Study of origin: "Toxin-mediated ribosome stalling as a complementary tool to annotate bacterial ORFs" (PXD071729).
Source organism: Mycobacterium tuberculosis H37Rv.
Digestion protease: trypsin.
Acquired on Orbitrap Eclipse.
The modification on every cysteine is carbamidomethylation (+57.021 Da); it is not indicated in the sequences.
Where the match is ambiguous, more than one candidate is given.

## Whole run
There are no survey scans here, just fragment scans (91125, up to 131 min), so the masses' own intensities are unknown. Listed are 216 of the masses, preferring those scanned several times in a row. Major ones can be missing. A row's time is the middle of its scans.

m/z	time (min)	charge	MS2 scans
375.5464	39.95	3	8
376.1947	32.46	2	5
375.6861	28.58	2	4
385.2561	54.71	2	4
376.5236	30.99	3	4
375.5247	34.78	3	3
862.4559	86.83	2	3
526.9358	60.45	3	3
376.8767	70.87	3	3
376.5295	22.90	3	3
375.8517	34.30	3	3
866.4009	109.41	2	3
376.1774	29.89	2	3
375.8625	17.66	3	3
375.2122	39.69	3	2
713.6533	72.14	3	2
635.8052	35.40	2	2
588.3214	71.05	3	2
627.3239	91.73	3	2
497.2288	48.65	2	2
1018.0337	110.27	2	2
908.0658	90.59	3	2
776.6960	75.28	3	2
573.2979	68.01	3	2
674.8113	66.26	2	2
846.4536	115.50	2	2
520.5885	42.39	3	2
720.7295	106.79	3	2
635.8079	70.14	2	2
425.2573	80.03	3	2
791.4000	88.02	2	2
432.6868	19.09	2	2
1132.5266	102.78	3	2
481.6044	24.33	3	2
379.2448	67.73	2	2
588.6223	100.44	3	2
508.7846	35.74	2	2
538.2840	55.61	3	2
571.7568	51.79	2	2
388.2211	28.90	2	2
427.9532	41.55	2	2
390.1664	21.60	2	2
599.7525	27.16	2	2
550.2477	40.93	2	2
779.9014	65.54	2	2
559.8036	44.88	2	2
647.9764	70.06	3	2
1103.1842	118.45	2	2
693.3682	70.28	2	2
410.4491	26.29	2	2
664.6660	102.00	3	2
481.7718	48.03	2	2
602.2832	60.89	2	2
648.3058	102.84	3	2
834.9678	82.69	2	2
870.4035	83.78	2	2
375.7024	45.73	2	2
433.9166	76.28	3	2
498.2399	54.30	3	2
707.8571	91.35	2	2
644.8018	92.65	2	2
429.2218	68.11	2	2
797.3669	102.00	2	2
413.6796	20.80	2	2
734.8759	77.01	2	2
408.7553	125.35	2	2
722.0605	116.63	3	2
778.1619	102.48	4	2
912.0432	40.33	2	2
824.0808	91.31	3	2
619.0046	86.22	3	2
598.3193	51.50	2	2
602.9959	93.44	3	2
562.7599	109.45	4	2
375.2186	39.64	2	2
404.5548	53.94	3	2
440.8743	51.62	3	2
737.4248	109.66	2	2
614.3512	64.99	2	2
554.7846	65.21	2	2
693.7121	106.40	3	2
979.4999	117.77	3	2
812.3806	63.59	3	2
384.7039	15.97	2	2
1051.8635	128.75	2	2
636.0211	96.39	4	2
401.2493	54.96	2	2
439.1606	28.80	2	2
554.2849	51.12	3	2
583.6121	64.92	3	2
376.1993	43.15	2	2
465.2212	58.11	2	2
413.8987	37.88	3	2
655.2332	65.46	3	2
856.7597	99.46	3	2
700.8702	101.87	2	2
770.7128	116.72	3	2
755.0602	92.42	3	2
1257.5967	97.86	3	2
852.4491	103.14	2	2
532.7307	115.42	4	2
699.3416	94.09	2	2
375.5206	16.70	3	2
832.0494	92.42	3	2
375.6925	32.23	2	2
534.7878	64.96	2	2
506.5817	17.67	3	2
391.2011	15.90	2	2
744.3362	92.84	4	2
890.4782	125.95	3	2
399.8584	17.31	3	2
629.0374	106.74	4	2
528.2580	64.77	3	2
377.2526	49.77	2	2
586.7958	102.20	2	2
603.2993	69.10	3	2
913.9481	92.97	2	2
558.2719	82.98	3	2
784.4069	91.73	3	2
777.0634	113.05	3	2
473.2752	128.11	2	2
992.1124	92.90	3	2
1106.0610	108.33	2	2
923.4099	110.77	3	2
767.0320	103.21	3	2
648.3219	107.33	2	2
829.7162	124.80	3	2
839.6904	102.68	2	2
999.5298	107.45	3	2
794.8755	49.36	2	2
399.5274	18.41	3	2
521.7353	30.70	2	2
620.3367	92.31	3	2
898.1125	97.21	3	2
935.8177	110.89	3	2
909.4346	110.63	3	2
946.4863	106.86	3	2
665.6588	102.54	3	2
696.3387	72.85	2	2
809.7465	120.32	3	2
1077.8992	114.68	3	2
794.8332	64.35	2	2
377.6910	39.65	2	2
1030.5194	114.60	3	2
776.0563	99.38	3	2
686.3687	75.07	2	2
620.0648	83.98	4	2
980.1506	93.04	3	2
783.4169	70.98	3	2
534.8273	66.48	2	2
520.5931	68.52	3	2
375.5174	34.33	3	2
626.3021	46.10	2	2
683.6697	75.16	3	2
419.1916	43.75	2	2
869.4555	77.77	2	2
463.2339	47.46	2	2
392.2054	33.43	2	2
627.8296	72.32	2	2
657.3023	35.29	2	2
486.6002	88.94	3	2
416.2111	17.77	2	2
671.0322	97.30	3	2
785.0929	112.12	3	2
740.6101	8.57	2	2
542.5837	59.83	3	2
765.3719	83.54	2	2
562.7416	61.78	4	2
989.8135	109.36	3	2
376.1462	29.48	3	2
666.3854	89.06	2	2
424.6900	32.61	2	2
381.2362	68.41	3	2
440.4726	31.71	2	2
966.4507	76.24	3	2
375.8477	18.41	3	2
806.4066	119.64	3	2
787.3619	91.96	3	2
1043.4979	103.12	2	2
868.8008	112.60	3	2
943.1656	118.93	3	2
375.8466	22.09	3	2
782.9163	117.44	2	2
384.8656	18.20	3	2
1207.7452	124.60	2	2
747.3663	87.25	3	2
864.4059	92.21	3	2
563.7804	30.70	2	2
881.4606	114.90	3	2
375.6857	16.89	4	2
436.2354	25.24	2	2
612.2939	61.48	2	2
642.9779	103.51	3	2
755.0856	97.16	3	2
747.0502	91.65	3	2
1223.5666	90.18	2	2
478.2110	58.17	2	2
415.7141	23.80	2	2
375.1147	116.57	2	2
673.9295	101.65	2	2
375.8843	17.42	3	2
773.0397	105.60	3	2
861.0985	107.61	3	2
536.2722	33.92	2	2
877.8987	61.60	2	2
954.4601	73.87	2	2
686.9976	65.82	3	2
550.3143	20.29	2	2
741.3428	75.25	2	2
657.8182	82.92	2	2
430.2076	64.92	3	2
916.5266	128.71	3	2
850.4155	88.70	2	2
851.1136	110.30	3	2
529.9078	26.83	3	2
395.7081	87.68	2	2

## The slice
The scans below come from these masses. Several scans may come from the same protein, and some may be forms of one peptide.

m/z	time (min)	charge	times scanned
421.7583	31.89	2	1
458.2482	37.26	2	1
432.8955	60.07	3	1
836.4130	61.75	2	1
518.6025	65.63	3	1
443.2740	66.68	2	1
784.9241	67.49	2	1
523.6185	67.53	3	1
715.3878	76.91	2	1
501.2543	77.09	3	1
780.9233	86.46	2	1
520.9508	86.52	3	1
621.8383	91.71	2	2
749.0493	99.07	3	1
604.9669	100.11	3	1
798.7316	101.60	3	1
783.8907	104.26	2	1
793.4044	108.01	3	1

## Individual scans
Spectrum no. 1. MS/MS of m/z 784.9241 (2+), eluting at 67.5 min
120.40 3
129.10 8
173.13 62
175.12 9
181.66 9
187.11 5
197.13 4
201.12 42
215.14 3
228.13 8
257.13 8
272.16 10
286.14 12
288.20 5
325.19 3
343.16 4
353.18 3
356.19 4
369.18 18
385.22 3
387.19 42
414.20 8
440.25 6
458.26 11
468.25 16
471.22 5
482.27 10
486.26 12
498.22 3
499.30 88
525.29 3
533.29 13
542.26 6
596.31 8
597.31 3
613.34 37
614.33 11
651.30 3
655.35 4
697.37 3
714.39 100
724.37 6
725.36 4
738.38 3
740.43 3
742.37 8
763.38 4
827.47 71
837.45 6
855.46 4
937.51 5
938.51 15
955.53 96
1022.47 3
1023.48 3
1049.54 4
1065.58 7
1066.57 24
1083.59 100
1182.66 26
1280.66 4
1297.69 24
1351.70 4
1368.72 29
First choice: TVADVQQITNPNLR, near certain
Source protein: Possible SOJ/para-related protein (Rv3213c, O05853)
Annotation:
120.40 3 unknown
129.10 8 unknown
173.13 62 a2
175.12 9 y1
181.66 9 unknown
187.11 5 unknown
197.13 4 internal IT-H2O
201.12 42 b2
215.14 3 internal IT
228.13 8 internal VQ
257.13 8 internal QQ
272.16 10 b3
286.14 12 internal VAD
288.20 5 y2
325.19 3 internal PNL
343.16 4 internal DVQ
353.18 3 unknown
356.19 4 internal VQQ
369.18 18 b4-H2O
385.22 3 y3-NH3
387.19 42 b4
414.20 8 internal ADVQ
440.25 6 unknown
458.26 11 a5
468.25 16 b5-H2O
471.22 5 internal DVQQ
482.27 10 y4-NH3
486.26 12 b5
498.22 3 unknown
499.30 88 y4
525.29 3 unknown
533.29 13 y9-H2O++
542.26 6 unknown
596.31 8 b6-H2O
597.31 3 unknown
613.34 37 y5
614.33 11 unknown
651.30 3 unknown
655.35 4 unknown
697.37 3 y6-NH3
714.39 100 y6
724.37 6 b7-H2O
725.36 4 unknown
738.38 3 unknown
740.43 3 unknown
742.37 8 b7
763.38 4 unknown
827.47 71 y7
837.45 6 b8-H2O
855.46 4 b8
937.51 5 y8-H2O
938.51 15 unknown
955.53 96 y8
1022.47 3 unknown
1023.48 3 unknown
1049.54 4 unknown
1065.58 7 y9-H2O
1066.57 24 y9-NH3
1083.59 100 y9
1182.66 26 y10
1280.66 4 y11-NH3
1297.69 24 y11
1351.70 4 y12-NH3
1368.72 29 y12

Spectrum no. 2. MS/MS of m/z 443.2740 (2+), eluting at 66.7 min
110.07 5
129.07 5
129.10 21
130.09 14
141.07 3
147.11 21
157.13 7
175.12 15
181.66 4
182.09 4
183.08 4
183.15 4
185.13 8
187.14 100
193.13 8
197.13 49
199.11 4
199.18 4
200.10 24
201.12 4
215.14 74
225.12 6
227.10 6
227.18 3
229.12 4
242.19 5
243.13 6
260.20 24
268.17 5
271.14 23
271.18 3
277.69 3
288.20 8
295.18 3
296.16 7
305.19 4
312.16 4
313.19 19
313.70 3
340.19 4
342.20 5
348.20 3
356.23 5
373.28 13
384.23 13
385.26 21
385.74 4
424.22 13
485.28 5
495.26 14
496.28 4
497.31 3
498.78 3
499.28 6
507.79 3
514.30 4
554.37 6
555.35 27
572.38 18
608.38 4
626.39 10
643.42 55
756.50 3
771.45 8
First choice: ELAQALLK, near certain
Source protein: Possible SOJ/para-related protein (Rv3213c, O05853)
Annotation:
110.07 5 unknown
129.07 5 unknown
129.10 21 y1-H2O
130.09 14 y1-NH3
141.07 3 unknown
147.11 21 y1
157.13 7 unknown
175.12 15 unknown
181.66 4 unknown
182.09 4 unknown
183.08 4 unknown
183.15 4 unknown
185.13 8 unknown
187.14 100 unknown
193.13 8 unknown
197.13 49 unknown
199.11 4 unknown
199.18 4 unknown
200.10 24 unknown
201.12 4 unknown
215.14 74 a2
225.12 6 b2-H2O
227.10 6 unknown
227.18 3 unknown
229.12 4 unknown
242.19 5 y2-H2O
243.13 6 b2
260.20 24 y2
268.17 5 unknown
271.14 23 internal AQA
271.18 3 unknown
277.69 3 unknown
288.20 8 unknown
295.18 3 unknown
296.16 7 b3-H2O
305.19 4 unknown
312.16 4 unknown
313.19 19 internal LAQ
313.70 3 y6-NH3++
340.19 4 unknown
342.20 5 unknown
348.20 3 unknown
356.23 5 unknown
373.28 13 y3
384.23 13 internal LAQA
385.26 21 unknown
385.74 4 unknown
424.22 13 b4-H2O
485.28 5 unknown
495.26 14 b5-H2O
496.28 4 unknown
497.31 3 unknown
498.78 3 unknown
499.28 6 unknown
507.79 3 unknown
514.30 4 unknown
554.37 6 unknown
555.35 27 y5-NH3
572.38 18 y5
608.38 4 unknown
626.39 10 y6-NH3
643.42 55 y6
756.50 3 y7
771.45 8 unknown

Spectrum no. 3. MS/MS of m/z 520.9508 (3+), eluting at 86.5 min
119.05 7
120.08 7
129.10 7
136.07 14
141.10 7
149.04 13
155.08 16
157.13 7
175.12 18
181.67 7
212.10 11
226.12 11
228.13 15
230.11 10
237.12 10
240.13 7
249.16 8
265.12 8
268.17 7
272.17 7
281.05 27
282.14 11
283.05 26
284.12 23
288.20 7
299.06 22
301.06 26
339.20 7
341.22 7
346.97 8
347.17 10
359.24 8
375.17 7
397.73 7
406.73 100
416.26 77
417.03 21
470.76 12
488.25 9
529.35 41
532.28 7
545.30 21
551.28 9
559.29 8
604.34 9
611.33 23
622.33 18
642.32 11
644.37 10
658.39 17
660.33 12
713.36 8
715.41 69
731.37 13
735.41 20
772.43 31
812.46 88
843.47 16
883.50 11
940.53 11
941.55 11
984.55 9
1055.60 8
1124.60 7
First choice: GATYLATAPGELGLAR, near certain
Source protein: Probable fatty acid methyltransferase Rv3720 (Rv3720, O69687)
Annotation:
119.05 7 unknown
120.08 7 unknown
129.10 7 unknown
136.07 14 Y immonium
141.10 7 unknown
149.04 13 unknown
155.08 16 internal PG
157.13 7 unknown
175.12 18 y1
181.67 7 unknown
212.10 11 b3-H2O
226.12 11 internal APG
228.13 15 unknown
230.11 10 b3
237.12 10 internal TY-CO
240.13 7 unknown
249.16 8 unknown
265.12 8 internal TY
268.17 7 unknown
272.17 7 unknown
281.05 27 unknown
282.14 11 unknown
283.05 26 unknown
284.12 23 internal PGE
288.20 7 unknown
299.06 22 unknown
301.06 26 unknown
339.20 7 unknown
341.22 7 unknown
346.97 8 unknown
347.17 10 unknown
359.24 8 y3
375.17 7 b4-H2O
397.73 7 y8-H2O++
406.73 100 y8++
416.26 77 y4
417.03 21 unknown
470.76 12 unknown
488.25 9 b5-H2O
529.35 41 y5
532.28 7 unknown
545.30 21 unknown
551.28 9 unknown
559.29 8 b6-H2O
604.34 9 unknown
611.33 23 unknown
622.33 18 unknown
642.32 11 unknown
644.37 10 unknown
658.39 17 y6
660.33 12 b7-H2O
713.36 8 unknown
715.41 69 y7
731.37 13 b8-H2O
735.41 20 unknown
772.43 31 unknown
812.46 88 y8
843.47 16 unknown
883.50 11 y9
940.53 11 unknown
941.55 11 unknown
984.55 9 y10
1055.60 8 unknown
1124.60 7 unknown
Apparently also in the isolation window: VQLPPSPAGAVQELR [z=3] - 228.13 is b2, 288.20 is y2, 341.22 is b3, 545.30 is y4, 644.37 is y5, 772.43 is y7, 843.47 is y8, 940.53 is y9

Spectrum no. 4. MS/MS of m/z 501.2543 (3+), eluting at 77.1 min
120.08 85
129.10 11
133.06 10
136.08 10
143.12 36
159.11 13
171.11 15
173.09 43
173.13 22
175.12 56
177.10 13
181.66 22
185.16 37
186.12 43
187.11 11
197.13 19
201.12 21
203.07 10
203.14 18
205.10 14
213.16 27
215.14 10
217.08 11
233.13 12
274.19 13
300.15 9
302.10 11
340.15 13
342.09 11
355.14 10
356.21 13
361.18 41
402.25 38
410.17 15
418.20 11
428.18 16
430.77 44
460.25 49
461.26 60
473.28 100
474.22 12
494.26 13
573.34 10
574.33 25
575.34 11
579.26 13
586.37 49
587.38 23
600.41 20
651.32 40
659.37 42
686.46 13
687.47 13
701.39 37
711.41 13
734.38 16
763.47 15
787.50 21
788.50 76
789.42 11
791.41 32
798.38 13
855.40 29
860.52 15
First choice: AVEDEGLSDLAQVR, near certain
Source protein: Probable fatty acid methyltransferase Rv3720 (Rv3720, O69687)
Annotation:
120.08 85 unknown
129.10 11 unknown
133.06 10 unknown
136.08 10 unknown
143.12 36 a2
159.11 13 unknown
171.11 15 b2
173.09 43 unknown
173.13 22 unknown
175.12 56 y1
177.10 13 unknown
181.66 22 unknown
185.16 37 unknown
186.12 43 unknown
187.11 11 unknown
197.13 19 unknown
201.12 21 unknown
203.07 10 unknown
203.14 18 unknown
205.10 14 unknown
213.16 27 unknown
215.14 10 unknown
217.08 11 unknown
233.13 12 unknown
274.19 13 y2
300.15 9 b3
302.10 11 internal DEG
340.15 13 unknown
342.09 11 unknown
355.14 10 unknown
356.21 13 unknown
361.18 41 unknown
402.25 38 y3
410.17 15 unknown
418.20 11 unknown
428.18 16 unknown
430.77 44 unknown
460.25 49 unknown
461.26 60 unknown
473.28 100 y4
474.22 12 unknown
494.26 13 unknown
573.34 10 unknown
574.33 25 unknown
575.34 11 unknown
579.26 13 unknown
586.37 49 y5
587.38 23 unknown
600.41 20 unknown
651.32 40 unknown
659.37 42 unknown
686.46 13 unknown
687.47 13 unknown
701.39 37 y6
711.41 13 unknown
734.38 16 unknown
763.47 15 unknown
787.50 21 unknown
788.50 76 unknown
789.42 11 unknown
791.41 32 unknown
798.38 13 unknown
855.40 29 unknown
860.52 15 unknown

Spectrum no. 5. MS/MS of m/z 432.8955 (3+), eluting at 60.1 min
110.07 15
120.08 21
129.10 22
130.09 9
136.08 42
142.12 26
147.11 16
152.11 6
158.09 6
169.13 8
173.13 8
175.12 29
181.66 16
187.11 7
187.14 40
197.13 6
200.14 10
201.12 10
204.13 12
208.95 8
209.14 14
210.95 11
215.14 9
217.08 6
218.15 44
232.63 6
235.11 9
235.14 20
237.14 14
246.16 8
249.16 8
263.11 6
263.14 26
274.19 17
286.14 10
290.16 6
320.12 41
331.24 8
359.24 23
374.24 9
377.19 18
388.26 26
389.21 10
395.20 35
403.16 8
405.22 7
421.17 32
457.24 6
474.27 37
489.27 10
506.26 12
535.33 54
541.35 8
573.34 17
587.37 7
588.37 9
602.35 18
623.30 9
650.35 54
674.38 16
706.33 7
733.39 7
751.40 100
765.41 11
First choice: HVASPMTVDIAR, near certain
Source protein: Uncharacterized protein Rv2926c (Rv2926c, P9WL17)
Annotation:
110.07 15 H immonium
120.08 21 unknown
129.10 22 unknown
130.09 9 unknown
136.08 42 unknown
142.12 26 unknown
147.11 16 unknown
152.11 6 unknown
158.09 6 y1-NH3
169.13 8 unknown
173.13 8 unknown
175.12 29 y1
181.66 16 unknown
187.11 7 unknown
187.14 40 unknown
197.13 6 unknown
200.14 10 unknown
201.12 10 unknown
204.13 12 unknown
208.95 8 unknown
209.14 14 a2
210.95 11 unknown
215.14 9 unknown
217.08 6 unknown
218.15 44 unknown
232.63 6 unknown
235.11 9 unknown
235.14 20 unknown
237.14 14 b2
246.16 8 y2
249.16 8 unknown
263.11 6 unknown
263.14 26 unknown
274.19 17 unknown
286.14 10 unknown
290.16 6 b3-H2O
320.12 41 unknown
331.24 8 unknown
359.24 23 y3
374.24 9 unknown
377.19 18 b4-H2O
388.26 26 unknown
389.21 10 unknown
395.20 35 b4
403.16 8 unknown
405.22 7 unknown
421.17 32 unknown
457.24 6 y4-NH3
474.27 37 y4
489.27 10 unknown
506.26 12 unknown
535.33 54 unknown
541.35 8 unknown
573.34 17 y5
587.37 7 unknown
588.37 9 unknown
602.35 18 unknown
623.30 9 b6
650.35 54 unknown
674.38 16 y6
706.33 7 b7-H2O
733.39 7 unknown
751.40 100 unknown
765.41 11 unknown

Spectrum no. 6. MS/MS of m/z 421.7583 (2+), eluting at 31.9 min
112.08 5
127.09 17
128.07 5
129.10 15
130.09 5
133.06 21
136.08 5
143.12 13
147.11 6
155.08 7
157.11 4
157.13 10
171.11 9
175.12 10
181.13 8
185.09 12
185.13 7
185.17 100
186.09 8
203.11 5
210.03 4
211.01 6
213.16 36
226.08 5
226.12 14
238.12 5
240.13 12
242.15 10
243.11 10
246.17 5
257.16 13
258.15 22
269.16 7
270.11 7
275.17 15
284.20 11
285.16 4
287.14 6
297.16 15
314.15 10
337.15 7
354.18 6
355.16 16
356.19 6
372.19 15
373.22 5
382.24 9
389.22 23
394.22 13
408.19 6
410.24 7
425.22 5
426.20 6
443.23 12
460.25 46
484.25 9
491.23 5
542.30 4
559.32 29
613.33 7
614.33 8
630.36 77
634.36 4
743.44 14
First choice: VLAVANQK, near certain
Source protein: Possible SOJ/para-related protein (Rv3213c, O05853)
Annotation:
112.08 5 unknown
127.09 17 unknown
128.07 5 unknown
129.10 15 y1-H2O
130.09 5 y1-NH3
133.06 21 unknown
136.08 5 unknown
143.12 13 internal AV-CO
147.11 6 y1
155.08 7 unknown
157.11 4 unknown
157.13 10 internal LA-CO
171.11 9 internal AV
175.12 10 unknown
181.13 8 unknown
185.09 12 unknown
185.13 7 internal LA
185.17 100 a2
186.09 8 internal AN
203.11 5 unknown
210.03 4 unknown
211.01 6 unknown
213.16 36 b2
226.08 5 unknown
226.12 14 unknown
238.12 5 unknown
240.13 12 unknown
242.15 10 internal AVA
243.11 10 internal NQ
246.17 5 unknown
257.16 13 y2-H2O
258.15 22 y2-NH3
269.16 7 unknown
270.11 7 unknown
275.17 15 y2
284.20 11 b3
285.16 4 internal VAN
287.14 6 unknown
297.16 15 unknown
314.15 10 internal ANQ
337.15 7 unknown
354.18 6 unknown
355.16 16 unknown
356.19 6 internal AVAN
372.19 15 y3-NH3
373.22 5 unknown
382.24 9 unknown
389.22 23 y3
394.22 13 unknown
408.19 6 unknown
410.24 7 unknown
425.22 5 unknown
426.20 6 unknown
443.23 12 y4-NH3
460.25 46 y4
484.25 9 unknown
491.23 5 unknown
542.30 4 y5-NH3
559.32 29 y5
613.33 7 y6-NH3
614.33 8 unknown
630.36 77 y6
634.36 4 unknown
743.44 14 y7

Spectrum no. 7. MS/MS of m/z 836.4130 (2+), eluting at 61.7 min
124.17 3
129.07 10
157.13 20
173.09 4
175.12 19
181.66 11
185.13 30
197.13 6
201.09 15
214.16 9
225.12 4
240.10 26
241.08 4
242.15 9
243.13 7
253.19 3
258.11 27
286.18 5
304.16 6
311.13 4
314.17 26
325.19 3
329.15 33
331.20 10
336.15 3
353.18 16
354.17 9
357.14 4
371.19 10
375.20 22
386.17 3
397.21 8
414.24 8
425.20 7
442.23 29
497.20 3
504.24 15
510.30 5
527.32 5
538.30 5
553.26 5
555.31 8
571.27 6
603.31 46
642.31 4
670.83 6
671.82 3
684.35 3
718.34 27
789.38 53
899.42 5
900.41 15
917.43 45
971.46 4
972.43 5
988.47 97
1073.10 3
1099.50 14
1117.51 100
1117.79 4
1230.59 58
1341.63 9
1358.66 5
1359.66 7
First choice: IAEQLEAQADVEAER, near certain
Source protein: ATP synthase subunit b-delta (atpFH, P9WPV3)
Annotation:
124.17 3 unknown
129.07 10 unknown
157.13 20 a2
173.09 4 internal AE-CO
175.12 19 y1
181.66 11 unknown
185.13 30 b2
197.13 6 unknown
201.09 15 internal AE
214.16 9 internal QL-CO
225.12 4 internal LE-H2O
240.10 26 internal EQ-H2O
241.08 4 unknown
242.15 9 internal QL
243.13 7 internal LE
253.19 3 unknown
258.11 27 internal EQ
286.18 5 a3
304.16 6 y2
311.13 4 internal AEQ-H2O
314.17 26 b3
325.19 3 unknown
329.15 33 internal AEQ
331.20 10 unknown
336.15 3 unknown
353.18 16 internal EQL-H2O
354.17 9 unknown
357.14 4 unknown
371.19 10 internal EQL
375.20 22 y3
386.17 3 internal AQAD
397.21 8 unknown
414.24 8 a4
425.20 7 b4-NH3
442.23 29 b4
497.20 3 unknown
504.24 15 y4
510.30 5 unknown
527.32 5 a5
538.30 5 unknown
553.26 5 unknown
555.31 8 b5
571.27 6 unknown
603.31 46 y5
642.31 4 unknown
670.83 6 y12-H2O++
671.82 3 unknown
684.35 3 b6
718.34 27 y6
789.38 53 y7
899.42 5 y8-H2O
900.41 15 y8-NH3
917.43 45 y8
971.46 4 unknown
972.43 5 unknown
988.47 97 y9
1073.10 3 unknown
1099.50 14 y10-H2O
1117.51 100 y10
1117.79 4 unknown
1230.59 58 y11
1341.63 9 y12-NH3
1358.66 5 y12
1359.66 7 y12 13C

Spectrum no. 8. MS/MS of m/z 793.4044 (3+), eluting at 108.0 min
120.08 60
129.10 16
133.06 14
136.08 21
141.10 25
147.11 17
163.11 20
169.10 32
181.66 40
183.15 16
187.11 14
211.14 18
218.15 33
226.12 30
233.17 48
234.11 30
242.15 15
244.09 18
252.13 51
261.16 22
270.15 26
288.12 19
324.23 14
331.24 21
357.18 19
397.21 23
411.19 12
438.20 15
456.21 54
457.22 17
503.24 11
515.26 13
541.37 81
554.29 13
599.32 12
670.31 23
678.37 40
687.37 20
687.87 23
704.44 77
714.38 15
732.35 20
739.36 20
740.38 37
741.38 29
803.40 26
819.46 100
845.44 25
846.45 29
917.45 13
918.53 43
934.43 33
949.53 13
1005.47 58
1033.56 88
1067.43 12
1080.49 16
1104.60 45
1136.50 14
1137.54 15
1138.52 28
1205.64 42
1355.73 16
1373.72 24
First choice: FLDQLDAMAPATADVDYPLLAK, near certain
Source protein: ATP synthase subunit b-delta (atpFH, P9WPV3)
Annotation:
120.08 60 F immonium
129.10 16 y1-H2O
133.06 14 unknown
136.08 21 Y immonium
141.10 25 internal AP-CO
147.11 17 y1
163.11 20 unknown
169.10 32 internal AP
181.66 40 unknown
183.15 16 internal PL-CO
187.11 14 unknown
211.14 18 internal PL
218.15 33 y2
226.12 30 unknown
233.17 48 a2
234.11 30 unknown
242.15 15 internal QL
244.09 18 internal DQ
252.13 51 internal PAT-H2O
261.16 22 b2
270.15 26 internal PAT
288.12 19 internal TAD
324.23 14 internal PLL
331.24 21 y3
357.18 19 internal LDQ
397.21 23 unknown
411.19 12 unknown
438.20 15 unknown
456.21 54 internal PATAD
457.22 17 unknown
503.24 11 unknown
515.26 13 unknown
541.37 81 y5
554.29 13 unknown
599.32 12 b5-H2O
670.31 23 unknown
678.37 40 y13-H2O++
687.37 20 y13++
687.87 23 y13++ 13C
704.44 77 y6
714.38 15 y14-NH3++
732.35 20 b6
739.36 20 unknown
740.38 37 unknown
741.38 29 unknown
803.40 26 b7
819.46 100 y7
845.44 25 unknown
846.45 29 unknown
917.45 13 unknown
918.53 43 y8
934.43 33 b8
949.53 13 unknown
1005.47 58 b9
1033.56 88 y9
1067.43 12 unknown
1080.49 16 unknown
1104.60 45 y10
1136.50 14 unknown
1137.54 15 unknown
1138.52 28 unknown
1205.64 42 y11
1355.73 16 y13-H2O
1373.72 24 y13

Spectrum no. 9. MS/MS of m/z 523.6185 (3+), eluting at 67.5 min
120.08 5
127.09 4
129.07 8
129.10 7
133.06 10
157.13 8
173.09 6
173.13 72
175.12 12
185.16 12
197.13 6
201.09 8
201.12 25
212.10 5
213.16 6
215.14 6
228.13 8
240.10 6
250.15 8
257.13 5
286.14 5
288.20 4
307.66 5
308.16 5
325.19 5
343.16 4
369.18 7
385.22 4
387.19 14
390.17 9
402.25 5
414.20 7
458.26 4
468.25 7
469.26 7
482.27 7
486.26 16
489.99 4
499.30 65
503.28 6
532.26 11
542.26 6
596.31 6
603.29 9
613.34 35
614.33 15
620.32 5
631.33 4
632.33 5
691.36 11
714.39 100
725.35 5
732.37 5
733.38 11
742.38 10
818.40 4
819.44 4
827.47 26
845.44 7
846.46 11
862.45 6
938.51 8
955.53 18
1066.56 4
Same neutral mass as scan 1, in a different charge state and at about the same time. Shared peaks include that scan's b7, y1, y2, y4, y5, y6, y7 and y8.
First choice: TVADVQQITNPNLR, near certain
Source protein: Possible SOJ/para-related protein (Rv3213c, O05853)
Annotation:
120.08 5 unknown
127.09 4 unknown
129.07 8 unknown
129.10 7 unknown
133.06 10 unknown
157.13 8 unknown
173.09 6 unknown
173.13 72 a2
175.12 12 y1
185.16 12 unknown
197.13 6 internal IT-H2O
201.09 8 unknown
201.12 25 b2
212.10 5 internal NP
213.16 6 unknown
215.14 6 internal IT
228.13 8 internal VQ
240.10 6 unknown
250.15 8 y4++
257.13 5 internal QQ
286.14 5 internal VAD
288.20 4 y2
307.66 5 unknown
308.16 5 unknown
325.19 5 internal PNL
343.16 4 internal DVQ
369.18 7 b4-H2O
385.22 4 y3-NH3
387.19 14 b4
390.17 9 unknown
402.25 5 y3
414.20 7 internal ADVQ
458.26 4 a5
468.25 7 b5-H2O
469.26 7 y8-H2O++
482.27 7 y4-NH3
486.26 16 b5
489.99 4 unknown
499.30 65 y4
503.28 6 unknown
532.26 11 unknown
542.26 6 unknown
596.31 6 unknown
603.29 9 unknown
613.34 35 y5
614.33 15 unknown
620.32 5 unknown
631.33 4 unknown
632.33 5 unknown
691.36 11 unknown
714.39 100 y6
725.35 5 b7-NH3
732.37 5 unknown
733.38 11 unknown
742.38 10 b7
818.40 4 unknown
819.44 4 unknown
827.47 26 y7
845.44 7 unknown
846.46 11 unknown
862.45 6 unknown
938.51 8 unknown
955.53 18 y8
1066.56 4 y9-NH3

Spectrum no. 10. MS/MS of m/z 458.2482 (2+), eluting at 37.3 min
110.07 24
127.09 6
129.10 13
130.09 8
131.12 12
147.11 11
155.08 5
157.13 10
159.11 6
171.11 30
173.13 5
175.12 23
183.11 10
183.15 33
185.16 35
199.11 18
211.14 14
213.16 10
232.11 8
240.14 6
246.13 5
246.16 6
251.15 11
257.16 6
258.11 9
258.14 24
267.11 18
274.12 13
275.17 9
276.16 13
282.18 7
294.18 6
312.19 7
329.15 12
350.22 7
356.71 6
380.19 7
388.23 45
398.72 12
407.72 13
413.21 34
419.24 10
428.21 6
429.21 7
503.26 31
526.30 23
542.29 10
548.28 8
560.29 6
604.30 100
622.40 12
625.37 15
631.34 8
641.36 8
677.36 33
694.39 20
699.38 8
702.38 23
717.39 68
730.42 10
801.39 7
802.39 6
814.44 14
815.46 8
First choice: TPLTDAAAR, near certain
Source protein: Uroporphyrinogen decarboxylase (hemE, P9WFE1)
Annotation:
110.07 24 unknown
127.09 6 unknown
129.10 13 unknown
130.09 8 unknown
131.12 12 unknown
147.11 11 unknown
155.08 5 unknown
157.13 10 unknown
159.11 6 unknown
171.11 30 a2
173.13 5 unknown
175.12 23 y1
183.11 10 unknown
183.15 33 unknown
185.16 35 unknown
199.11 18 b2
211.14 14 unknown
213.16 10 unknown
232.11 8 unknown
240.14 6 unknown
246.13 5 unknown
246.16 6 y2
251.15 11 unknown
257.16 6 unknown
258.11 9 internal DAA
258.14 24 unknown
267.11 18 unknown
274.12 13 unknown
275.17 9 unknown
276.16 13 unknown
282.18 7 unknown
294.18 6 b3-H2O
312.19 7 b3
329.15 12 internal DAAA
350.22 7 unknown
356.71 6 unknown
380.19 7 unknown
388.23 45 y4
398.72 12 y8-H2O++
407.72 13 y8++
413.21 34 unknown
419.24 10 unknown
428.21 6 unknown
429.21 7 unknown
503.26 31 y5
526.30 23 unknown
542.29 10 unknown
548.28 8 unknown
560.29 6 unknown
604.30 100 y6
622.40 12 unknown
625.37 15 unknown
631.34 8 unknown
641.36 8 unknown
677.36 33 unknown
694.39 20 unknown
699.38 8 y7-H2O
702.38 23 unknown
717.39 68 y7
730.42 10 unknown
801.39 7 unknown
802.39 6 unknown
814.44 14 y8
815.46 8 unknown

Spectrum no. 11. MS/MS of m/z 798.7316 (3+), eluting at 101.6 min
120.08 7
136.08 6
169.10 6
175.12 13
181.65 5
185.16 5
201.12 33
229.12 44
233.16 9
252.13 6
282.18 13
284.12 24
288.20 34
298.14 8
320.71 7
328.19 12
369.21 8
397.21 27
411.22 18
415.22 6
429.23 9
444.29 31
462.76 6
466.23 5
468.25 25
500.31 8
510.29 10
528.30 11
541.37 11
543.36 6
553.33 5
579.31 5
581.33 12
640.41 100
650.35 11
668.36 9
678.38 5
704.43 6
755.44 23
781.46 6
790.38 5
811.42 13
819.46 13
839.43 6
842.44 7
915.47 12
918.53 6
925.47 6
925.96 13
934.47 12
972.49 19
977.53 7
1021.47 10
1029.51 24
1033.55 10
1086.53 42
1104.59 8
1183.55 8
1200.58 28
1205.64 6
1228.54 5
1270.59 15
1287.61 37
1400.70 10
Relative to scan 8, this peptide measures about 15.98 Da heavier. The peaks in common include scan 8's y5, y6, y7, y8, y9, y10 and y11. Shifted by that mass: scan 8's b9 to 1021.47.
First choice: FLDQLDAM(+15.99)APATADVDYPLLAK, very likely
Source protein: ATP synthase subunit b-delta (atpFH, P9WPV3)
Annotation:
120.08 7 F immonium
136.08 6 Y immonium
169.10 6 unknown
175.12 13 unknown
181.65 5 unknown
185.16 5 unknown
201.12 33 y2-NH3
229.12 44 unknown
233.16 9 a2
252.13 6 unknown
282.18 13 unknown
284.12 24 unknown
288.20 34 unknown
298.14 8 unknown
320.71 7 unknown
328.19 12 unknown
369.21 8 unknown
397.21 27 unknown
411.22 18 unknown
415.22 6 unknown
429.23 9 unknown
444.29 31 unknown
462.76 6 unknown
466.23 5 unknown
468.25 25 unknown
500.31 8 unknown
510.29 10 unknown
528.30 11 unknown
541.37 11 y5
543.36 6 unknown
553.33 5 unknown
579.31 5 unknown
581.33 12 unknown
640.41 100 unknown
650.35 11 unknown
668.36 9 unknown
678.38 5 unknown
704.43 6 y6
755.44 23 unknown
781.46 6 unknown
790.38 5 unknown
811.42 13 unknown
819.46 13 y7
839.43 6 unknown
842.44 7 unknown
915.47 12 unknown
918.53 6 y8
925.47 6 unknown
925.96 13 unknown
934.47 12 unknown
972.49 19 unknown
977.53 7 unknown
1021.47 10 b9
1029.51 24 unknown
1033.55 10 y9
1086.53 42 unknown
1104.59 8 y10
1183.55 8 unknown
1200.58 28 unknown
1205.64 6 y11
1228.54 5 unknown
1270.59 15 unknown
1287.61 37 unknown
1400.70 10 unknown

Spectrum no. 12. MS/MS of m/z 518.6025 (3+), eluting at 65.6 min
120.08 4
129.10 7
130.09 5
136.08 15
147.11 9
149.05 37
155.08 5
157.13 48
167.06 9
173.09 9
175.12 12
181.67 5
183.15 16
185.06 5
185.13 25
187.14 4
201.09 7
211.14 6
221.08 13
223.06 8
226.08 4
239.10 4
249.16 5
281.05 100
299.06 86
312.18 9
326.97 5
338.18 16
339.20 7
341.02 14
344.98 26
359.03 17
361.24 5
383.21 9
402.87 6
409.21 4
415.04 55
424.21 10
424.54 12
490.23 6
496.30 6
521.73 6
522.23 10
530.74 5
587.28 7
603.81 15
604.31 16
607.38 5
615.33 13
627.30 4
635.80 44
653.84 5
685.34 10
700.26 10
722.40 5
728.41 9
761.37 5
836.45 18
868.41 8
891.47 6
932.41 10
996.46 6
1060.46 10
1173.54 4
First choice: AIVPLQCEM(+15.99)LAHR, near certain
Source protein: Possible SOJ/para-related protein (Rv3213c, O05853)
Annotation:
120.08 4 unknown
129.10 7 unknown
130.09 5 unknown
136.08 15 unknown
147.11 9 unknown
149.05 37 unknown
155.08 5 unknown
157.13 48 a2
167.06 9 unknown
173.09 9 unknown
175.12 12 y1
181.67 5 unknown
183.15 16 unknown
185.06 5 unknown
185.13 25 b2
187.14 4 unknown
201.09 7 unknown
211.14 6 unknown
221.08 13 unknown
223.06 8 unknown
226.08 4 unknown
239.10 4 unknown
249.16 5 unknown
281.05 100 unknown
299.06 86 unknown
312.18 9 y2
326.97 5 unknown
338.18 16 unknown
339.20 7 internal PLQ
341.02 14 unknown
344.98 26 unknown
359.03 17 unknown
361.24 5 unknown
383.21 9 y3
402.87 6 unknown
409.21 4 unknown
415.04 55 unknown
424.21 10 y10+++
424.54 12 y10+++ 13C
490.23 6 unknown
496.30 6 y4
521.73 6 y8-H2O++
522.23 10 y8-NH3++
530.74 5 y8++
587.28 7 y9++
603.81 15 y10-CH4SO++
604.31 16 y10-CH4SO++ 13C
607.38 5 unknown
615.33 13 unknown
627.30 4 y10-NH3++
635.80 44 y10++
653.84 5 unknown
685.34 10 y11++
700.26 10 unknown
722.40 5 unknown
728.41 9 unknown
761.37 5 unknown
836.45 18 unknown
868.41 8 y7-CH4SO
891.47 6 unknown
932.41 10 y7
996.46 6 y8-CH4SO
1060.46 10 y8
1173.54 4 y9

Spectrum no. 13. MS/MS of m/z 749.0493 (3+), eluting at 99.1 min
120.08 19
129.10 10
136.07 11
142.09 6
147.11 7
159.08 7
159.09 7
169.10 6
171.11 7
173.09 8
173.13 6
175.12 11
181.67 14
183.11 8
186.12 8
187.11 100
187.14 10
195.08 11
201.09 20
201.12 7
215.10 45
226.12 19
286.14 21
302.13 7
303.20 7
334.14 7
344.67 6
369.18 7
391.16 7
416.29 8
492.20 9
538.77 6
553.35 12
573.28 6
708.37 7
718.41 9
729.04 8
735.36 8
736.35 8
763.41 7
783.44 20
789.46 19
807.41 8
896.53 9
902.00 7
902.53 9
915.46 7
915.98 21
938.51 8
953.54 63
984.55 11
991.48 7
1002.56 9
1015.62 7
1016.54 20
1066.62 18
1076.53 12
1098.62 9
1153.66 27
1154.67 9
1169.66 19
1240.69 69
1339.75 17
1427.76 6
First choice: DVAETGFDAVSSIGLTEHIGVK, near certain
Source protein: Probable fatty acid methyltransferase Rv3720 (Rv3720, O69687)
Annotation:
120.08 19 F immonium
129.10 10 y1-H2O
136.07 11 unknown
142.09 6 unknown
147.11 7 y1
159.08 7 internal TG
159.09 7 unknown
169.10 6 unknown
171.11 7 internal VA
173.09 8 internal AE-CO
173.13 6 internal SI-CO
175.12 11 unknown
181.67 14 unknown
183.11 8 internal SI-H2O
186.12 8 unknown
187.11 100 a2
187.14 10 unknown
195.08 11 unknown
201.09 20 internal AE
201.12 7 internal SI
215.10 45 b2
226.12 19 unknown
286.14 21 b3
302.13 7 internal AET
303.20 7 y3
334.14 7 internal FDA
344.67 6 unknown
369.18 7 unknown
391.16 7 internal GFDA
416.29 8 y4
492.20 9 unknown
538.77 6 unknown
553.35 12 y5
573.28 6 unknown
708.37 7 unknown
718.41 9 unknown
729.04 8 unknown
735.36 8 unknown
736.35 8 unknown
763.41 7 y15++
783.44 20 y7
789.46 19 unknown
807.41 8 unknown
896.53 9 y8
902.00 7 unknown
902.53 9 unknown
915.46 7 unknown
915.98 21 y18++
938.51 8 unknown
953.54 63 y9
984.55 11 unknown
991.48 7 b20-H2O++
1002.56 9 unknown
1015.62 7 unknown
1016.54 20 unknown
1066.62 18 y10
1076.53 12 unknown
1098.62 9 unknown
1153.66 27 y11
1154.67 9 unknown
1169.66 19 unknown
1240.69 69 y12
1339.75 17 y13
1427.76 6 unknown
Apparently also in the isolation window: DLNLLRPIYAPTAAYGHFGR [z=3] - 175.12 is y1, 736.35 is y6, 1076.53 is y10, 1098.62 is b9, 1169.66 is b10

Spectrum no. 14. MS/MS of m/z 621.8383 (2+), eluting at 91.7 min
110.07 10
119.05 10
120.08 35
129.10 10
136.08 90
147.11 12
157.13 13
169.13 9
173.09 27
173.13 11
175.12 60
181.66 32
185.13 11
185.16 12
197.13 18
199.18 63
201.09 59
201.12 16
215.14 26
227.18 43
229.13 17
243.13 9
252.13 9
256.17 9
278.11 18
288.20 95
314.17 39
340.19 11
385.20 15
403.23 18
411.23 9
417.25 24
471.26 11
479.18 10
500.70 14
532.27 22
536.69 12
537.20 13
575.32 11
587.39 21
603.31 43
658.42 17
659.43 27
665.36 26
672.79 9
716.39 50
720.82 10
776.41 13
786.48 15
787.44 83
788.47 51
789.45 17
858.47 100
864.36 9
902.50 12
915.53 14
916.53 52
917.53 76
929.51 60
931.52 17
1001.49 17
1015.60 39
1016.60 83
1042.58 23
First choice: AELAAALADIER, near certain
Source protein: Probable acetyltransferase Rv3034c (Rv3034c, O53281)
Annotation:
110.07 10 unknown
119.05 10 unknown
120.08 35 unknown
129.10 10 unknown
136.08 90 unknown
147.11 12 unknown
157.13 13 unknown
169.13 9 unknown
173.09 27 a2
173.13 11 unknown
175.12 60 y1
181.66 32 unknown
185.13 11 unknown
185.16 12 unknown
197.13 18 unknown
199.18 63 unknown
201.09 59 b2
201.12 16 unknown
215.14 26 unknown
227.18 43 unknown
229.13 17 unknown
243.13 9 unknown
252.13 9 unknown
256.17 9 internal LAA
278.11 18 unknown
288.20 95 unknown
314.17 39 b3
340.19 11 unknown
385.20 15 b4
403.23 18 unknown
411.23 9 unknown
417.25 24 y3
471.26 11 unknown
479.18 10 unknown
500.70 14 unknown
532.27 22 y4
536.69 12 unknown
537.20 13 unknown
575.32 11 unknown
587.39 21 unknown
603.31 43 y5
658.42 17 unknown
659.43 27 unknown
665.36 26 unknown
672.79 9 unknown
716.39 50 y6
720.82 10 unknown
776.41 13 unknown
786.48 15 unknown
787.44 83 y7
788.47 51 unknown
789.45 17 unknown
858.47 100 y8
864.36 9 unknown
902.50 12 unknown
915.53 14 unknown
916.53 52 unknown
917.53 76 unknown
929.51 60 y9
931.52 17 unknown
1001.49 17 unknown
1015.60 39 unknown
1016.60 83 unknown
1042.58 23 y10
Apparently also in the isolation window: LLVEQASVILR [z=2] - 227.18 is b2, 288.20 is y2, 587.39 is y5, 658.42 is y6, 786.48 is y7, 915.53 is y8

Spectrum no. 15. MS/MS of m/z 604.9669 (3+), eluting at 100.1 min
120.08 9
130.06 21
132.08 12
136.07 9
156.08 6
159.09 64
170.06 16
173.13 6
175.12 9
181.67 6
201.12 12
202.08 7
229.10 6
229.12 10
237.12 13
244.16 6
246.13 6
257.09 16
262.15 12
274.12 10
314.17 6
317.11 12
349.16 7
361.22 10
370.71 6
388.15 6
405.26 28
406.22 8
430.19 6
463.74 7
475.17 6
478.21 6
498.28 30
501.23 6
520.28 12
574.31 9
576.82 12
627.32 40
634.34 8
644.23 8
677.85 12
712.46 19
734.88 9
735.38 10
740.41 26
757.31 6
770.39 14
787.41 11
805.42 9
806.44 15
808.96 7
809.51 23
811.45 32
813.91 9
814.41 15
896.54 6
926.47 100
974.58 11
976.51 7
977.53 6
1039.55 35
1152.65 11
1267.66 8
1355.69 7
First choice: WSANSDLIDAIEHVSR, near certain
Source protein: ATP synthase subunit b-delta (atpFH, P9WPV3)
Annotation:
120.08 9 unknown
130.06 21 unknown
132.08 12 unknown
136.07 9 unknown
156.08 6 unknown
159.09 64 W immonium
170.06 16 unknown
173.13 6 unknown
175.12 9 y1
181.67 6 unknown
201.12 12 internal DL-CO
202.08 7 internal NS
229.10 6 unknown
229.12 10 internal DL
237.12 13 unknown
244.16 6 unknown
246.13 6 a2
257.09 16 unknown
262.15 12 y2
274.12 10 b2
314.17 6 y5++
317.11 12 internal NSD
349.16 7 unknown
361.22 10 y3
370.71 6 y6++
388.15 6 internal ANSD
405.26 28 unknown
406.22 8 y7++
430.19 6 internal NSDL
463.74 7 y8++
475.17 6 unknown
478.21 6 unknown
498.28 30 y4
501.23 6 unknown
520.28 12 y9++
574.31 9 unknown
576.82 12 y10++
627.32 40 y5
634.34 8 y11++
644.23 8 b6-NH3
677.85 12 y12++
712.46 19 unknown
734.88 9 y13++
735.38 10 y13++ 13C
740.41 26 y6
757.31 6 b7-NH3
770.39 14 y14++
787.41 11 unknown
805.42 9 unknown
806.44 15 unknown
808.96 7 unknown
809.51 23 unknown
811.45 32 y7
813.91 9 y15++
814.41 15 y15++ 13C
896.54 6 unknown
926.47 100 y8
974.58 11 unknown
976.51 7 unknown
977.53 6 unknown
1039.55 35 y9
1152.65 11 y10
1267.66 8 y11
1355.69 7 unknown
Apparently also in the isolation window: ENPHILTLSPPILLEK [z=3] - 478.21 is b4, 712.46 is y6, 805.42 is b7, 809.51 is y7

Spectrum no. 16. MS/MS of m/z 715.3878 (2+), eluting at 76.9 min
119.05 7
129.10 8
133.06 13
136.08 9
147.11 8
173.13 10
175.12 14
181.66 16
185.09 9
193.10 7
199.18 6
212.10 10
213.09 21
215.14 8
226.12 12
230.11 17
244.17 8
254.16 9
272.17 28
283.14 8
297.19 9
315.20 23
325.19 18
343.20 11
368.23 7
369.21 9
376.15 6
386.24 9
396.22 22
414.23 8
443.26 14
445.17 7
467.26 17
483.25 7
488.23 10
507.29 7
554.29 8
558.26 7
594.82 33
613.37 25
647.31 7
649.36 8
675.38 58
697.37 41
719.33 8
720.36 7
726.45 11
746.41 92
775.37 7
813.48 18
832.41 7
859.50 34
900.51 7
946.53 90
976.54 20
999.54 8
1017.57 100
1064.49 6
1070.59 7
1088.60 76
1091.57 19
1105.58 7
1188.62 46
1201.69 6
First choice: GAIPDYSIAVGAPAK, near certain
Source protein: Probable acetyltransferase Rv3034c (Rv3034c, O53281)
Annotation:
119.05 7 unknown
129.10 8 y1-H2O
133.06 13 unknown
136.08 9 Y immonium
147.11 8 y1
173.13 10 unknown
175.12 14 unknown
181.66 16 unknown
185.09 9 unknown
193.10 7 unknown
199.18 6 unknown
212.10 10 unknown
213.09 21 unknown
215.14 8 unknown
226.12 12 internal GAP
230.11 17 unknown
244.17 8 unknown
254.16 9 unknown
272.17 28 unknown
283.14 8 unknown
297.19 9 y3-H2O
315.20 23 y3
325.19 18 internal VGAP
343.20 11 unknown
368.23 7 y4-H2O
369.21 9 y4-NH3
376.15 6 internal PDY
386.24 9 y4
396.22 22 unknown
414.23 8 unknown
443.26 14 y5
445.17 7 unknown
467.26 17 unknown
483.25 7 unknown
488.23 10 unknown
507.29 7 unknown
554.29 8 unknown
558.26 7 unknown
594.82 33 y12++
613.37 25 y7
647.31 7 internal PDYSIA
649.36 8 unknown
675.38 58 unknown
697.37 41 unknown
719.33 8 unknown
720.36 7 unknown
726.45 11 y8
746.41 92 unknown
775.37 7 unknown
813.48 18 y9
832.41 7 unknown
859.50 34 unknown
900.51 7 unknown
946.53 90 unknown
976.54 20 y10
999.54 8 unknown
1017.57 100 unknown
1064.49 6 unknown
1070.59 7 unknown
1088.60 76 unknown
1091.57 19 y11
1105.58 7 unknown
1188.62 46 y12
1201.69 6 unknown
Apparently also in the isolation window: AGTLAASIAGQTLTR [z=2] - 175.12 is y1, 230.11 is b3, 343.20 is b4, 414.23 is b5, 675.38 is y6, 746.41 is y7, 859.50 is y8, 946.53 is y9, 1017.57 is y10, 1088.60 is y11, 1201.69 is y12

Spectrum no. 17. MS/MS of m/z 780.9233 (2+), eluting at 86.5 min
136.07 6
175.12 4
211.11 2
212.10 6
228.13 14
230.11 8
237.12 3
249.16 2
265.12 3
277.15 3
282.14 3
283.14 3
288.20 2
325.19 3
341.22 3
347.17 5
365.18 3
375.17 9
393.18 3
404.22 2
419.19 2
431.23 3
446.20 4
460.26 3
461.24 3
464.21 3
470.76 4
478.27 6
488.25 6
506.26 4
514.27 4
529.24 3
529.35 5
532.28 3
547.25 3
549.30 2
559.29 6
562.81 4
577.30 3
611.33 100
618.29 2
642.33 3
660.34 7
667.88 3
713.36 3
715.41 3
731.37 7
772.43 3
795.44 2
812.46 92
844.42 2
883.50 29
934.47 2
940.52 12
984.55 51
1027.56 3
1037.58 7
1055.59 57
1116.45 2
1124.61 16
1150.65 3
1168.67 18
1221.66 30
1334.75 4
Same neutral mass as scan 3, in a different charge state and at about the same time. Recurring here: scan 3's b3, y1, y5, y7, y8, y9 and y10.
First choice: GATYLATAPGELGLAR, near certain
Source protein: Probable fatty acid methyltransferase Rv3720 (Rv3720, O69687)
Annotation:
136.07 6 Y immonium
175.12 4 y1
211.11 2 unknown
212.10 6 b3-H2O
228.13 14 unknown
230.11 8 b3
237.12 3 internal TY-CO
249.16 2 internal YL-CO
265.12 3 internal TY
277.15 3 internal YL
282.14 3 unknown
283.14 3 unknown
288.20 2 unknown
325.19 3 unknown
341.22 3 unknown
347.17 5 unknown
365.18 3 a4
375.17 9 b4-H2O
393.18 3 b4
404.22 2 unknown
419.19 2 unknown
431.23 3 unknown
446.20 4 unknown
460.26 3 unknown
461.24 3 unknown
464.21 3 unknown
470.76 4 unknown
478.27 6 a5
488.25 6 b5-H2O
506.26 4 b5
514.27 4 unknown
529.24 3 unknown
529.35 5 y5
532.28 3 unknown
547.25 3 unknown
549.30 2 a6
559.29 6 b6-H2O
562.81 4 unknown
577.30 3 b6
611.33 100 unknown
618.29 2 unknown
642.33 3 unknown
660.34 7 b7-H2O
667.88 3 unknown
713.36 3 unknown
715.41 3 y7
731.37 7 b8-H2O
772.43 3 unknown
795.44 2 y8-NH3
812.46 92 y8
844.42 2 unknown
883.50 29 y9
934.47 2 unknown
940.52 12 unknown
984.55 51 y10
1027.56 3 unknown
1037.58 7 y11-H2O
1055.59 57 y11
1116.45 2 unknown
1124.61 16 unknown
1150.65 3 y12-H2O
1168.67 18 y12
1221.66 30 unknown
1334.75 4 unknown
Apparently also in the isolation window: VQLPPSPAGAVQELR [z=2] - 228.13 is b2, 288.20 is y2, 341.22 is b3, 772.43 is y7, 940.52 is y9, 1027.56 is y10, 1124.61 is y11, 1221.66 is y12, 1334.75 is y13

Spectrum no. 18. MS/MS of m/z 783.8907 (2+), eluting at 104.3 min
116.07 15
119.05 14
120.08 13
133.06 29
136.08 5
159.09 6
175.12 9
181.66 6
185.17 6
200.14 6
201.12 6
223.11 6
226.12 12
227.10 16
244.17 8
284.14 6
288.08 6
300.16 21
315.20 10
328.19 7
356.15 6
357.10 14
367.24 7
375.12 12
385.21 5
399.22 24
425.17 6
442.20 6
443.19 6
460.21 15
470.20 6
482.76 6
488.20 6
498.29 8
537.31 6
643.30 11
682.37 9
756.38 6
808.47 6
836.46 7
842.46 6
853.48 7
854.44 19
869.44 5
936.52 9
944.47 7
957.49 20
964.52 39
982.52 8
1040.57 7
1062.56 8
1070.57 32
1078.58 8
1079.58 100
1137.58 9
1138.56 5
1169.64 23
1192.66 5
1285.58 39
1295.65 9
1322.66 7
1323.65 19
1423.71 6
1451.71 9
First choice: GDDSLPLRPWWQP, near certain
Source protein: Probable fatty acid methyltransferase Rv3720 (Rv3720, O69687)
Annotation:
116.07 15 y1
119.05 14 unknown
120.08 13 unknown
133.06 29 unknown
136.08 5 unknown
159.09 6 W immonium
175.12 9 unknown
181.66 6 unknown
185.17 6 unknown
200.14 6 unknown
201.12 6 unknown
223.11 6 unknown
226.12 12 y2-H2O
227.10 16 y2-NH3
244.17 8 unknown
284.14 6 unknown
288.08 6 b3
300.16 21 unknown
315.20 10 unknown
328.19 7 unknown
356.15 6 unknown
357.10 14 b4-H2O
367.24 7 internal PLR
375.12 12 b4
385.21 5 unknown
399.22 24 unknown
425.17 6 unknown
442.20 6 unknown
443.19 6 unknown
460.21 15 a5
470.20 6 unknown
482.76 6 unknown
488.20 6 b5
498.29 8 unknown
537.31 6 unknown
643.30 11 unknown
682.37 9 unknown
756.38 6 unknown
808.47 6 unknown
836.46 7 internal PLRPWW
842.46 6 unknown
853.48 7 unknown
854.44 19 b8
869.44 5 y6
936.52 9 unknown
944.47 7 unknown
957.49 20 unknown
964.52 39 unknown
982.52 8 y7
1040.57 7 unknown
1062.56 8 y8-NH3
1070.57 32 unknown
1078.58 8 unknown
1079.58 100 y8
1137.58 9 b10
1138.56 5 unknown
1169.64 23 unknown
1192.66 5 y9
1285.58 39 unknown
1295.65 9 a11
1322.66 7 unknown
1323.65 19 b11
1423.71 6 a12
1451.71 9 b12
Apparently also in the isolation window: ADIVVLDIEDAVAPK [z=2] - 244.17 is y2, 300.16 is b3, 315.20 is y3, 399.22 is b4, 498.29 is b5, 842.46 is y8, 957.49 is y9, 1070.57 is y10, 1169.64 is y11

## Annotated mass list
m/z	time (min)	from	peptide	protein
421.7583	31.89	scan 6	VLAVANQK	Possible SOJ/para-related protein (O05853)
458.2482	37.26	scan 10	TPLTDAAAR	hemE
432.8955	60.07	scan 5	HVASPMTVDIAR	Rv2926c
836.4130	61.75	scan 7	IAEQLEAQADVEAER	atpFH
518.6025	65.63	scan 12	AIVPLQCEM(+15.99)LAHR	Possible SOJ/para-related protein (O05853)
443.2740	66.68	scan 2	ELAQALLK	Possible SOJ/para-related protein (O05853)
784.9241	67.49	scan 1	TVADVQQITNPNLR	Possible SOJ/para-related protein (O05853)
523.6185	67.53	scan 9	TVADVQQITNPNLR	Possible SOJ/para-related protein (O05853)
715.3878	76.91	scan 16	GAIPDYSIAVGAPAK	Rv3034c
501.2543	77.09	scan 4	AVEDEGLSDLAQVR	Rv3720
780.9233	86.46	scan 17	GATYLATAPGELGLAR	Rv3720
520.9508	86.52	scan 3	GATYLATAPGELGLAR	Rv3720
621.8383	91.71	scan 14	AELAAALADIER	Rv3034c
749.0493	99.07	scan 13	DVAETGFDAVSSIGLTEHIGVK	Rv3720
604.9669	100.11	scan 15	WSANSDLIDAIEHVSR	atpFH
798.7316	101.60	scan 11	FLDQLDAM(+15.99)APATADVDYPLLAK	atpFH
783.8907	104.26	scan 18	GDDSLPLRPWWQP	Rv3720
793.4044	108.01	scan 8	FLDQLDAMAPATADVDYPLLAK	atpFH

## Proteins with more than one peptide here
- Scans 1, 2, 6, 9 and 12: 4 peptides of Possible SOJ/para-related protein (Rv3213c, O05853). These scans cover residues 6-13, 145-157, 165-178 and 244-251 of its 266 residues.
- Scans 3, 4, 13, 17 and 18: 4 peptides of Probable fatty acid methyltransferase Rv3720 (Rv3720, O69687). These scans cover residues 49-64, 239-252, 258-279 and 415-427 of its 427 residues.
- Scans 7, 8, 11 and 15: 3 peptides of ATP synthase subunit b-delta (atpFH, P9WPV3). These scans cover residues 83-97, 150-171 and 261-276 of its 446 residues.
- Scans 14 and 16: 2 peptides of Probable acetyltransferase Rv3034c (Rv3034c, O53281). These scans cover residues 253-267 and 284-295 of its 300 residues.